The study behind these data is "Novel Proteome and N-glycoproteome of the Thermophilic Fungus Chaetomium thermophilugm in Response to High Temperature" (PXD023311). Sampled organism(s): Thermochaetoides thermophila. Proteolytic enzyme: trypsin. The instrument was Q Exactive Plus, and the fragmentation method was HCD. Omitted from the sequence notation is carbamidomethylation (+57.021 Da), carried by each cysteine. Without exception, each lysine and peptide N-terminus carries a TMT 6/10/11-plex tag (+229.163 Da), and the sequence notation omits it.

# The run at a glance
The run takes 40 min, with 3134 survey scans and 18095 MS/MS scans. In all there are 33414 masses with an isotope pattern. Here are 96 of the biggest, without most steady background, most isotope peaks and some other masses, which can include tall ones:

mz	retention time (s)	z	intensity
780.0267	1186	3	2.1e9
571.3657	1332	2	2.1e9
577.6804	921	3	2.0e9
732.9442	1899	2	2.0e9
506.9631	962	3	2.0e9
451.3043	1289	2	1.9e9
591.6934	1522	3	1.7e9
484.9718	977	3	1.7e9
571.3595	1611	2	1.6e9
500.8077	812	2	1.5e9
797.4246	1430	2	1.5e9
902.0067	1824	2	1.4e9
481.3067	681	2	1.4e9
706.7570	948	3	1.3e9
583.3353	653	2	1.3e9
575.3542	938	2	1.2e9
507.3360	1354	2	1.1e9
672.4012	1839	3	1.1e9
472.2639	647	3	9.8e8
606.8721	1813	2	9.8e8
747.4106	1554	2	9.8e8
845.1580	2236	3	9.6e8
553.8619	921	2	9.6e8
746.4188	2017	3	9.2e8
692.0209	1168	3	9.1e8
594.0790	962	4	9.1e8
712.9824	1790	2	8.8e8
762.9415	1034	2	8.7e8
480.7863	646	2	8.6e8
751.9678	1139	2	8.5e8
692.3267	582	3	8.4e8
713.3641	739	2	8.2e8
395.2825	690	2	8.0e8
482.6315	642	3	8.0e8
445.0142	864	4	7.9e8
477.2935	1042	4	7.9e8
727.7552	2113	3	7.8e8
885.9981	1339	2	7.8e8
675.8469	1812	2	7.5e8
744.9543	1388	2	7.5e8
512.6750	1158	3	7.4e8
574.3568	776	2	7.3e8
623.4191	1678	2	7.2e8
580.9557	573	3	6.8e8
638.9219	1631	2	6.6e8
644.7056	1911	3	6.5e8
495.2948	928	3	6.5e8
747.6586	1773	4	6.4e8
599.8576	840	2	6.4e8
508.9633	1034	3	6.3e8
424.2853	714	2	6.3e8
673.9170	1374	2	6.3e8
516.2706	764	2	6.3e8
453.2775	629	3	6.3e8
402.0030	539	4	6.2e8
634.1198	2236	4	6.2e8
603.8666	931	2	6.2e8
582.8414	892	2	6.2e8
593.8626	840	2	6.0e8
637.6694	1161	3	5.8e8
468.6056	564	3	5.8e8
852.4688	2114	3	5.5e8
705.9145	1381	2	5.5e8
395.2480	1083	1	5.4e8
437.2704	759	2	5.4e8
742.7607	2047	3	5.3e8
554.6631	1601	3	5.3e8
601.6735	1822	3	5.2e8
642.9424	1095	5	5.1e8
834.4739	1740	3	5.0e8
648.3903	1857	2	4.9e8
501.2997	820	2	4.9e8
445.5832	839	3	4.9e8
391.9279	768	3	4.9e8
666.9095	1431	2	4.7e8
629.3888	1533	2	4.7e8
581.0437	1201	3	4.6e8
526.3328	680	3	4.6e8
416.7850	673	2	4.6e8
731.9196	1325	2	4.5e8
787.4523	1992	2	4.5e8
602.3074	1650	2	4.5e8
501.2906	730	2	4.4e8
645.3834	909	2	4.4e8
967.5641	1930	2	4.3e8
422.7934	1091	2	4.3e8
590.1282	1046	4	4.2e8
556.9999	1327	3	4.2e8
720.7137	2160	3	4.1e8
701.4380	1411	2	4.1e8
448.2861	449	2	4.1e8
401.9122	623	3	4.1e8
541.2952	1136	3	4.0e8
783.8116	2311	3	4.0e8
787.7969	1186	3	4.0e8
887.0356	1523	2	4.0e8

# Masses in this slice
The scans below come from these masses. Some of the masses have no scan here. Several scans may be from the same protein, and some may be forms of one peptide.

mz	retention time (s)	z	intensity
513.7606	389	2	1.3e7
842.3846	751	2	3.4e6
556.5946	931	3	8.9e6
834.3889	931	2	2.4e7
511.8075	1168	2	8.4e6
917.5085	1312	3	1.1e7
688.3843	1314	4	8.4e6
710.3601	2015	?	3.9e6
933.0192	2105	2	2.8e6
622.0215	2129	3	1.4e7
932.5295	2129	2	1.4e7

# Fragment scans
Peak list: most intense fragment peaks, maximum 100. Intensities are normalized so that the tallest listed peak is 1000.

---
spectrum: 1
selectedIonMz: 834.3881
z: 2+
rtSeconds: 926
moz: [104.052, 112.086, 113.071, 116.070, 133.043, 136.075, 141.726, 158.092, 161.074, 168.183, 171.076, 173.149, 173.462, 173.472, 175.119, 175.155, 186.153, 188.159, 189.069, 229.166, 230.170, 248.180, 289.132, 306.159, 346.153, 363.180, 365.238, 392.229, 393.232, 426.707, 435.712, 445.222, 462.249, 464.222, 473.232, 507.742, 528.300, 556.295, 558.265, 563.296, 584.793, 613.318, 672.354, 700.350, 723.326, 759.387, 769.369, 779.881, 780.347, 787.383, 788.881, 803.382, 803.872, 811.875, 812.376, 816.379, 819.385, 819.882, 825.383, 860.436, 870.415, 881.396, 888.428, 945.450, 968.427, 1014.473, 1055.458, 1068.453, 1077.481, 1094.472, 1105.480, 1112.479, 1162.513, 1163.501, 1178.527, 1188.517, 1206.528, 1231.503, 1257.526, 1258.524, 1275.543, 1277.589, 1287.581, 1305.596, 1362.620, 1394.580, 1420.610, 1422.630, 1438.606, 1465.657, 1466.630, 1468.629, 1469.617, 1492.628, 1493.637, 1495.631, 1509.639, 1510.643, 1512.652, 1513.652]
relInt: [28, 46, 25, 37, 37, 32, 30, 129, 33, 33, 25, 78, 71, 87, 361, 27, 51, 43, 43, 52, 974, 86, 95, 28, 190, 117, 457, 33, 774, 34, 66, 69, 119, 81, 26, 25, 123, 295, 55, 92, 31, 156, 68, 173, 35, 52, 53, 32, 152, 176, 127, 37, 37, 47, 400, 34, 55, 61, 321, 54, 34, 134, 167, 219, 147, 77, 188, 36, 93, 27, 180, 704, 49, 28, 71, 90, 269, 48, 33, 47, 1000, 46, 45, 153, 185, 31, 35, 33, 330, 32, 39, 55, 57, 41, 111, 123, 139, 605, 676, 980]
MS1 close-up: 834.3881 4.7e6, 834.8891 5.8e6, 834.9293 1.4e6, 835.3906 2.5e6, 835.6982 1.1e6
Top hit: YYGSSTGCTVGMR
How sure: 0.99
Assignments:
y1 175.119
y2 306.159
y3 363.180
y4 462.249
y5 563.296
y6 723.326
y7 780.347
y8 881.396
y9 968.427
y10 1055.458
y11 1112.479
y12 1275.543
b1 393.232
b2 556.295
b3 613.318
b4 700.350
b5 787.383
b6 888.428
b7 945.450
b8 1105.480
b9 1206.528
b10 1305.596
b11 1362.620
y1-NH3 158.092
y2-NH3 289.132
y3-NH3 346.153
y4-NH3 445.222
y11-H2O 1094.472
y12-H2O 1257.526
y12-NH3 1258.524
b5-H2O 769.369
b6-H2O 870.415
b9-H2O 1188.517
b10-H2O 1287.581
a1 365.238
a2 528.300
a4 672.354
a5 759.387
a6 860.436
a8 1077.481
a9 1178.527
parent-H2O 2+ 825.383
GM-CO internal 161.074
GM internal 189.069
imm(M) 104.052
imm(R-NH3) 112.086
imm(C(cam)) 133.043
imm(Y) 136.075
whole tag 230.170

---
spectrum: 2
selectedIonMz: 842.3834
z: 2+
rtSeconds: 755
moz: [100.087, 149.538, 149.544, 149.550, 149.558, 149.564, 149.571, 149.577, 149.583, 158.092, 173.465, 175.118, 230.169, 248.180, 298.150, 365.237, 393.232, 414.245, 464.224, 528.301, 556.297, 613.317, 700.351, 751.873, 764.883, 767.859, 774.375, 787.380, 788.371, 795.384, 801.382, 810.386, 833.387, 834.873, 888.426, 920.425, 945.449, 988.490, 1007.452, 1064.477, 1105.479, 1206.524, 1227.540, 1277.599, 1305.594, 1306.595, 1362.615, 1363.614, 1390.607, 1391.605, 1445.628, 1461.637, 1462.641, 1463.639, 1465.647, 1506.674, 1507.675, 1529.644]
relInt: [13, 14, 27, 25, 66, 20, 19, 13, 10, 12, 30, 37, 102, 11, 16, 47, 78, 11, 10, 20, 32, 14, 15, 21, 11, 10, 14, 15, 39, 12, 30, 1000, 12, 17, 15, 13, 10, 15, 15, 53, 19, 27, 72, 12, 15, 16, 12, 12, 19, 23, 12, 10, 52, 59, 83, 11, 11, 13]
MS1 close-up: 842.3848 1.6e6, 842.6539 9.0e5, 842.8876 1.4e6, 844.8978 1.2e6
Against scan 1, this peptide measures about 15.99 Da heavier. Shared peaks include scan 1's b5, b6, b7, b8, b9, b10, b11 and y1.
Top hit: YYGSSTGCTVGM[Oxidation]R
How sure: 0.99
Assignments:
y1 175.118
b1 393.232
b2 556.297
b3 613.317
b4 700.351
b5 787.380
b6 888.426
b7 945.449
b8 1105.479
b9 1206.524
b10 1305.594
b11 1362.615
y1-NH3 158.092
y4-CH4SO 414.245
y9-CH4SO 920.425
y10-CH4SO 1007.452
y11-CH4SO 1064.477
y12-CH4SO 1227.540
a1 365.237
a2 528.301
a10 1277.599
parent-CH4SO 2+ 810.386
parent-H2O 2+ 833.387
whole tag 230.169
b10 13C 1306.595
b11 13C 1363.614

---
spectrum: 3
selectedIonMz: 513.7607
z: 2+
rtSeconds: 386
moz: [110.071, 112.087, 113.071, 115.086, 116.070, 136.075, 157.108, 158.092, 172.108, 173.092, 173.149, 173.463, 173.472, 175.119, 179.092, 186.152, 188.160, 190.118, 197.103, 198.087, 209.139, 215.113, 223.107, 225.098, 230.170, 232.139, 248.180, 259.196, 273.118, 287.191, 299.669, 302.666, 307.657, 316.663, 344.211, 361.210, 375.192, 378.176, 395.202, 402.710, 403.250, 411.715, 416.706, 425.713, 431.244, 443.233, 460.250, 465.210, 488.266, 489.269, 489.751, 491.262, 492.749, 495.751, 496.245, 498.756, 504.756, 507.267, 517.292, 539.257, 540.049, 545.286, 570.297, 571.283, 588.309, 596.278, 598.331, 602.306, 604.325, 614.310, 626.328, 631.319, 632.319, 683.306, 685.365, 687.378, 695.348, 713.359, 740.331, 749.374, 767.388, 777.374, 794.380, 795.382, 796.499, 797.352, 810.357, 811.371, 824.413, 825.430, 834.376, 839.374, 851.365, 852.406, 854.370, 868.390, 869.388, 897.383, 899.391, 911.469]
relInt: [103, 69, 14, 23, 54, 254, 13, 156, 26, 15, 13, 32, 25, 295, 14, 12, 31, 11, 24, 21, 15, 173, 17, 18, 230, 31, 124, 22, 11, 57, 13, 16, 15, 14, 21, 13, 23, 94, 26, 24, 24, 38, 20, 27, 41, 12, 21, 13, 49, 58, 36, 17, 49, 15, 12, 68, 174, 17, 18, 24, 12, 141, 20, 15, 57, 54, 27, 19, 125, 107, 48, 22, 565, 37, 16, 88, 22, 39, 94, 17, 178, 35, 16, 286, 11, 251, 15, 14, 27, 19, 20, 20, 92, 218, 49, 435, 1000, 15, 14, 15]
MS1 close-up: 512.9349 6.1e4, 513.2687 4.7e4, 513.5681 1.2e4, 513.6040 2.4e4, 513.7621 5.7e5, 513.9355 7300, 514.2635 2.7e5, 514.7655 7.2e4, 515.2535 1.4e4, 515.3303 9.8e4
Top hit: GGSGGSYGR
How sure: 0.99
Assignments:
y1 175.119
y2 232.139
y3 395.202
y5 539.257
y6 596.278
y7 683.306
y8 740.331
b1 287.191
b2 344.211
b3 431.244
b4 488.266
b5 545.286
b6 632.319
b7 795.382
b8 852.406
y1-H2O 157.108
y1-NH3 158.092
y2-NH3 215.113
y3-NH3 378.176
y4-NH3 465.210
b6-H2O 614.310
b7-H2O 777.374
a1 259.196
a3 403.250
a5 517.292
a6 604.325
a7 767.388
a8 824.413
parent-H2O 2+ 504.756
imm(R-NH3) 112.087
imm(Y) 136.075
whole tag 230.170

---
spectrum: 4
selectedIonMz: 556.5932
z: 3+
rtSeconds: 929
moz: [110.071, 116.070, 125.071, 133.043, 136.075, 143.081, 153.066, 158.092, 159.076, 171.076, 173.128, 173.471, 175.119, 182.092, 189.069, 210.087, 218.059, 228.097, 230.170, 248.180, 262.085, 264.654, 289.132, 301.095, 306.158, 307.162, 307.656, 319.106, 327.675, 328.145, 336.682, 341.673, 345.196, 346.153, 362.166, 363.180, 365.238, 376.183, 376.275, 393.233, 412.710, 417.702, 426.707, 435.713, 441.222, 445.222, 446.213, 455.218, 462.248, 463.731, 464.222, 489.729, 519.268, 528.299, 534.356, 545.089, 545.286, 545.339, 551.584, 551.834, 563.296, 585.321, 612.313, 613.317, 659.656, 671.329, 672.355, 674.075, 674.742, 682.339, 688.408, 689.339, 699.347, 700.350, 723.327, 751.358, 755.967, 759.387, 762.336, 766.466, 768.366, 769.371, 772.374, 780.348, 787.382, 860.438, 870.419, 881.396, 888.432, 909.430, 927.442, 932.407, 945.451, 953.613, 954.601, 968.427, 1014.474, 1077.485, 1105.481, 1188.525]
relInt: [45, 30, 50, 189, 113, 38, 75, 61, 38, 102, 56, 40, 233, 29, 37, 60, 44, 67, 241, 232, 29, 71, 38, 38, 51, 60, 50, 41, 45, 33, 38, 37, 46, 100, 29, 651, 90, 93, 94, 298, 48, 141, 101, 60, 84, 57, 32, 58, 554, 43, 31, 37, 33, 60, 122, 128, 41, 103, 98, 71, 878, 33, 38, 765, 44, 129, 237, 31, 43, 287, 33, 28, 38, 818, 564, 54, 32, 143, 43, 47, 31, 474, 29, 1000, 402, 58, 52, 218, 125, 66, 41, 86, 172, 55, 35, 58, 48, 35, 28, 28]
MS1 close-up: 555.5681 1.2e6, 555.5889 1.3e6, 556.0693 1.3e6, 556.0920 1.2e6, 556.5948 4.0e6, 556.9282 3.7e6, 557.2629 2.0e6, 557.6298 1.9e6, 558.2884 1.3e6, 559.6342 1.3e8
The same neutral mass as scan 1, in a different charge state and at about the same time. Recurring here: that scan's y2, y3, y4, y5, y6, y7, y8 and y9.
Top hit: YYGSSTGCTVGMR
How sure: 0.99
Assignments:
y1 175.119
y2 306.158
y3 363.180
y3 2+ 182.092
y4 462.248
y5 563.296
y6 723.327
y6 2+ 362.166
y7 780.348
y8 881.396
y9 968.427
b1 393.233
b3 613.317
b4 700.350
b5 787.382
b6 888.432
b7 945.451
b8 1105.481
y1-NH3 158.092
y2-NH3 289.132
y3-NH3 346.153
y4-NH3 445.222
y5-H2O 545.286
y7-H2O 762.336
b4-H2O 682.339
b5-H2O 769.371
b6-H2O 870.419
b7-H2O 927.442
b9-H2O 1188.525
a1 365.238
a2 528.299
a3 585.321
a4 672.355
a5 759.387
a6 860.438
a8 1077.485
TG internal 159.076
GM internal 189.069
GC internal 218.059
CT internal 262.085
TGC-H2O internal 301.095
TGC internal 319.106
imm(C(cam)) 133.043
imm(Y) 136.075
whole tag 230.170

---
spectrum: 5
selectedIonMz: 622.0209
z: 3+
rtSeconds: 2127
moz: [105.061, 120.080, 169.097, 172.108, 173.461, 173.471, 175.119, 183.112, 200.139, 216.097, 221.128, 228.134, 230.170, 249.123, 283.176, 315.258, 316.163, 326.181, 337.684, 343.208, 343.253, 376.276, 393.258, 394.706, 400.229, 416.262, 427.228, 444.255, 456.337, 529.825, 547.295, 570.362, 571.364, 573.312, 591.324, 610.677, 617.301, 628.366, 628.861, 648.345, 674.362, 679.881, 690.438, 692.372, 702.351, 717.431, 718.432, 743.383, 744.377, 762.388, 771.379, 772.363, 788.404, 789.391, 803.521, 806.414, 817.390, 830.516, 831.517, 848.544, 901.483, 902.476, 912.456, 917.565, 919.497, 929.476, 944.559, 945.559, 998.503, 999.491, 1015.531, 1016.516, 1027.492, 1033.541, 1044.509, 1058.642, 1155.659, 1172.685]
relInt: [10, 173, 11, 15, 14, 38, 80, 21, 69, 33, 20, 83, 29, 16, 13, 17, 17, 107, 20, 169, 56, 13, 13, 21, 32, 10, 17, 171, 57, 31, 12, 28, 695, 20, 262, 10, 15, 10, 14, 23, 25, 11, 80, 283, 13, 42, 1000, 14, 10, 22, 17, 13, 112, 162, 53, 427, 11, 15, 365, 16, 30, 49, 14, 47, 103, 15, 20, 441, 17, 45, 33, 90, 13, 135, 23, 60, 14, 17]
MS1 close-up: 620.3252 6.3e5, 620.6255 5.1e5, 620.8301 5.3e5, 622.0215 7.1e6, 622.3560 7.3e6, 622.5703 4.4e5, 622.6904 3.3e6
Top hit: LLDFINLNTFTPAR
How sure: 0.99
Assignments:
y1 175.119
y3 343.208
y3 2+ 172.108
y4 444.255
y5 591.324
y6 692.372
y7 806.414
y8 919.497
y9 1033.541
b1 343.253
b2 456.337
b3 571.364
b4 718.432
b5 831.517
b6 945.559
b7 1058.642
b8 1172.685
y3-NH3 326.181
y4-NH3 427.228
y5-H2O 573.312
y6-H2O 674.362
y6-H2O 2+ 337.684
y7-H2O 788.404
y7-NH3 789.391
y7-H2O 2+ 394.706
y8-H2O 901.483
y8-NH3 902.476
y9-H2O 1015.531
y9-NH3 1016.516
b8-NH3 1155.659
a1 315.258
a4 690.438
a5 803.521
a6 917.565
PA internal 169.097
IN-CO internal 200.139
NT internal 216.097
TF-CO internal 221.128
IN internal 228.134
TF internal 249.123
imm(F) 120.080
whole tag 230.170

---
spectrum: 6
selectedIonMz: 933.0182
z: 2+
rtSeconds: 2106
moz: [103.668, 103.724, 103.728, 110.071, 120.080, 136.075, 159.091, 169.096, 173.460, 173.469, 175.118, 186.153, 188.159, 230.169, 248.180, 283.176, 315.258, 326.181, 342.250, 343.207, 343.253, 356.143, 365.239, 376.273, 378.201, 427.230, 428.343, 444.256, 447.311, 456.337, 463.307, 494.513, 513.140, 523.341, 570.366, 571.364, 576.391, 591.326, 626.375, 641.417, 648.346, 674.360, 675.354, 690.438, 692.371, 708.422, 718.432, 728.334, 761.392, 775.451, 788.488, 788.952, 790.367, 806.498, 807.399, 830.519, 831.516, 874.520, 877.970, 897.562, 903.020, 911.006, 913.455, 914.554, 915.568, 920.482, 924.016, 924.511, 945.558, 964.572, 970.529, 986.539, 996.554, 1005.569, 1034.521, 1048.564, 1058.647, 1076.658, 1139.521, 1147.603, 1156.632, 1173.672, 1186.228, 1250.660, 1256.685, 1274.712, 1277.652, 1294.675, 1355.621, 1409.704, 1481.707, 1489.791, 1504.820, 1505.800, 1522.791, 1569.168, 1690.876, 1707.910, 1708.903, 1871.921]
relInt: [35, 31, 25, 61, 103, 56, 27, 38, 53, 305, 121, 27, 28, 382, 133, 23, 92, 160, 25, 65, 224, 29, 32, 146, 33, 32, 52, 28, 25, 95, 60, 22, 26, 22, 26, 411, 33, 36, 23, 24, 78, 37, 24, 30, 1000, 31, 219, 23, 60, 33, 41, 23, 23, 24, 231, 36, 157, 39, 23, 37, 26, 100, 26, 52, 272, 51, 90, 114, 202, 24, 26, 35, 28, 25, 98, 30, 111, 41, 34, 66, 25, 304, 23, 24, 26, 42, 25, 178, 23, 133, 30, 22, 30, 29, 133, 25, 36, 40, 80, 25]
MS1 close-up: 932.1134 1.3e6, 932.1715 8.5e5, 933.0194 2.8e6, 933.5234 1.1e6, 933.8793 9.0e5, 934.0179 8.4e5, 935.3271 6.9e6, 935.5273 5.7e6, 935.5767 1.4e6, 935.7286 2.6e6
Compared with scan 5, this peptide measures about 0.98 Da heavier. Recurring here: that scan's b5, b6, b7, y1, y3, y4, y5 and y6. Shifted by that mass: that scan's b8 to 1173.672, y7 to 807.399, y8 to 920.482, y9 to 1034.521.
Top hit: LLDFINLN[Deamidated]TFTPAR
How sure: 0.99
Assignments:
y1 175.118
y3 343.207
y4 444.256
y5 591.326
y6 692.371
y7 807.399
y8 920.482
y9 1034.521
y10 1147.603
y11 1294.675
y12 1409.704
y13 1522.791
b1 343.253
b2 456.337
b3 571.364
b4 718.432
b5 831.516
b6 945.558
b7 1058.647
b8 1173.672
b9 1274.712
y3-NH3 326.181
y4-NH3 427.230
y6-H2O 674.360
y7-NH3 790.367
y11-NH3 1277.652
b8-NH3 1156.632
b11-H2O 1504.820
b11-NH3 1505.800
a1 315.258
a2 428.343
a4 690.438
parent-H2O 2+ 924.016
parent-NH3 2+ 924.511
PA internal 169.096
imm(F) 120.080
whole tag 230.169

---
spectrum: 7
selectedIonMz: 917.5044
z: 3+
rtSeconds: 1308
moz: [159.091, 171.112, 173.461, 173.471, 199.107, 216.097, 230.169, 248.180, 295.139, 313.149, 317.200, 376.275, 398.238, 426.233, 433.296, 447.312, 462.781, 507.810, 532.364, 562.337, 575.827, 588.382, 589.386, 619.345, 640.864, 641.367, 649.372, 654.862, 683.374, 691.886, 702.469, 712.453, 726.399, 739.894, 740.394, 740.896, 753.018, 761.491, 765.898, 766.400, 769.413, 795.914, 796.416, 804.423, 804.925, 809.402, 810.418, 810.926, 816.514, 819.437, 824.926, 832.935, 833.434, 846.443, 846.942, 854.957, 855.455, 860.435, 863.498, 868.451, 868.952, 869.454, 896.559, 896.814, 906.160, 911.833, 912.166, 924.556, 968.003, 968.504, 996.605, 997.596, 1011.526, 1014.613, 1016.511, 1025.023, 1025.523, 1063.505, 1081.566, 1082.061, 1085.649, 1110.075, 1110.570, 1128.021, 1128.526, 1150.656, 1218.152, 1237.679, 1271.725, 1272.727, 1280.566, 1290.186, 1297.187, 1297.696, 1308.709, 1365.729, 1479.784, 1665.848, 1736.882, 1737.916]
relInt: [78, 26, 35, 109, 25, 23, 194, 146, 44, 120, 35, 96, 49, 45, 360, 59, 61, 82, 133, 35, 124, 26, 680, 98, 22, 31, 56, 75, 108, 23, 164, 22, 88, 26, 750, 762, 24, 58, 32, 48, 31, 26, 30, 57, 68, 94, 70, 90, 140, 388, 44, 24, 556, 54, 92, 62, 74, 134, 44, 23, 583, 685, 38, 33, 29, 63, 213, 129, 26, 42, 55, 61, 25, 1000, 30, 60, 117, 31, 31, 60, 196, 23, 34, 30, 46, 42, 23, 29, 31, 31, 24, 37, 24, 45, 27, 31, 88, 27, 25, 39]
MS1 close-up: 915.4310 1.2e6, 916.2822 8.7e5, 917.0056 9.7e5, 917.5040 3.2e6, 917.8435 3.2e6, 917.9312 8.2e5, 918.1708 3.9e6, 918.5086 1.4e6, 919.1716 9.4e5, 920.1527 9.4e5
Top hit: SSKYPESAGNWAPTNIGVGK
How sure: 0.99
Assignments:
y1 376.275
y2 433.296
y3 532.364
y4 589.386
y5 702.469
y6 816.514
y8 1014.613
y8 2+ 507.810
y9 1085.649
y10 1271.725
b1 317.200
b3 761.491
b4 924.556
b4 2+ 462.781
b6 1150.656
b6 2+ 575.827
b7 1237.679
b7 2+ 619.345
b8 1308.709
b8 2+ 654.862
b9 1365.729
b9 2+ 683.374
b10 1479.784
b10 2+ 740.394
b11 1665.848
b11 2+ 833.434
b12 1736.882
b12 2+ 868.952
b14 2+ 968.003
b15 2+ 1025.023
b16 2+ 1081.566
b17 2+ 1110.075
y8-H2O 996.605
b11-NH3 2+ 824.926
b12-NH3 2+ 860.435
b15-NH3 2+ 1016.511
a4 896.559
parent-NH3 3+ 911.833
IG internal 171.112
PT internal 199.107
TN internal 216.097
PTN-H2O internal 295.139
PTN internal 313.149
PTNI internal 426.233
imm(W) 159.091
whole tag 230.169
b10 2+ 13C 740.896
b12 2+ 13C 869.454
b14 2+ 13C 968.504
b15 2+ 13C 1025.523
b16 2+ 13C 1082.061
b17 2+ 13C 1110.570
y10 13C 1272.727

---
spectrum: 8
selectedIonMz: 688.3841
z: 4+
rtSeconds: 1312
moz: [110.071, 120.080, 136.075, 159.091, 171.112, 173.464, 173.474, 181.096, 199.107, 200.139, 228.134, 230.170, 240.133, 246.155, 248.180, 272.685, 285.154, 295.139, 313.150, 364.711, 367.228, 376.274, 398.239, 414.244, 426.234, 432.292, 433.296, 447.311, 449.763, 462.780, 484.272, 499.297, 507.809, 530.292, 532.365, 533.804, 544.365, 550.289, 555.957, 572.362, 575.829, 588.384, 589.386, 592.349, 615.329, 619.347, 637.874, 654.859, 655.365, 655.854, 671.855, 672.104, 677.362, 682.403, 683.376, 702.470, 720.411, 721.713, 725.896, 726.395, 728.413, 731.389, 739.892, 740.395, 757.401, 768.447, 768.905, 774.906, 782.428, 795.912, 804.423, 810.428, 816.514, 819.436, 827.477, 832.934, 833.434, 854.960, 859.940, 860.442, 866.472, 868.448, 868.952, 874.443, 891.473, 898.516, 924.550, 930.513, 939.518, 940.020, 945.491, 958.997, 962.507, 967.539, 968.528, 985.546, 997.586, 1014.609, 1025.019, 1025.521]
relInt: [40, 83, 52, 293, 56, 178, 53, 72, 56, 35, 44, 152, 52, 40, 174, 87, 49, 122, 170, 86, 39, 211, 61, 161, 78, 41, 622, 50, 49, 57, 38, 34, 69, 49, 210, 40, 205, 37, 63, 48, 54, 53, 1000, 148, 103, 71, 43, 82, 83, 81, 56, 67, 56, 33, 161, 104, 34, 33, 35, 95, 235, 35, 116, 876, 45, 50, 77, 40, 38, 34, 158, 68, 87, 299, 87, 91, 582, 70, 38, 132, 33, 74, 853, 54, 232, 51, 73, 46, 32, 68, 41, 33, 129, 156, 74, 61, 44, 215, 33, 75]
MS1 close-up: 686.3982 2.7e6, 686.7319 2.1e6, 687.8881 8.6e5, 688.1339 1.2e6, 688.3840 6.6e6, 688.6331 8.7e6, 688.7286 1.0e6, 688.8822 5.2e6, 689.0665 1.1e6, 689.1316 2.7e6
Same neutral mass as scan 7, in a different charge state and at about the same time. The peaks in common include that scan's y1, y2, y3, y4, y5, y6, y8 and y8 2+.
Top hit: SSKYPESAGNWAPTNIGVGK
How sure: 0.99
Assignments:
y1 376.274
y2 433.296
y3 532.365
y4 589.386
y5 702.470
y6 816.514
y8 1014.609
y8 2+ 507.809
b4 924.550
b4 2+ 462.780
b6 2+ 575.829
b7 2+ 619.347
b8 2+ 654.859
b9 2+ 683.376
b10 2+ 740.395
b11 2+ 833.434
b12 2+ 868.952
b15 2+ 1025.019
y4-NH3 572.362
y8-NH3 997.586
y8-NH3 2+ 499.297
b10-H2O 2+ 731.389
b12-H2O 2+ 859.940
b12-NH3 2+ 860.442
b14-H2O 2+ 958.997
IG internal 171.112
PT-H2O internal 181.096
PT internal 199.107
NI-CO internal 200.139
NI internal 228.134
NIG internal 285.154
PTN-H2O internal 295.139
PTN internal 313.150
PTNI internal 426.234
imm(Y) 136.075
imm(W) 159.091
whole tag 230.170
b8 2+ 13C 655.365
b15 2+ 13C 1025.521

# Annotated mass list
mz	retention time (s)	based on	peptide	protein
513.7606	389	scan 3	GGSGGSYGR	KRT9 of Homo sapiens (or a close relative), a contaminant
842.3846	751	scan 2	YYGSSTGCTVGM[Oxidation]R	Uncharacterized protein (G0S0A3)
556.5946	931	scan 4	YYGSSTGCTVGMR	Uncharacterized protein (G0S0A3)
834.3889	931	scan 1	YYGSSTGCTVGMR	Uncharacterized protein (G0S0A3)
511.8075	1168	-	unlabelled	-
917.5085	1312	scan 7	SSKYPESAGNWAPTNIGVGK	Uncharacterized protein (G0S0A3)
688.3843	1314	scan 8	SSKYPESAGNWAPTNIGVGK	Uncharacterized protein (G0S0A3)
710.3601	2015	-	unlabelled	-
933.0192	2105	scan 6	LLDFINLN[Deamidated]TFTPAR	L-ornithine N(5)-monooxygenase [NAD(P)H] (G0S8B7)
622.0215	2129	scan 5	LLDFINLNTFTPAR	L-ornithine N(5)-monooxygenase [NAD(P)H] (G0S8B7)
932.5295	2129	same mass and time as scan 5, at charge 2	LLDFINLNTFTPAR	L-ornithine N(5)-monooxygenase [NAD(P)H] (G0S8B7)

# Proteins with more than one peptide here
- Scans 1, 2, 4, 7 and 8: 2 peptides of Uncharacterized protein (CTHT_0009310, G0S0A3, Chaetomium thermophilum). These scans cover residues 343-362 and 404-416 of its 429 residues.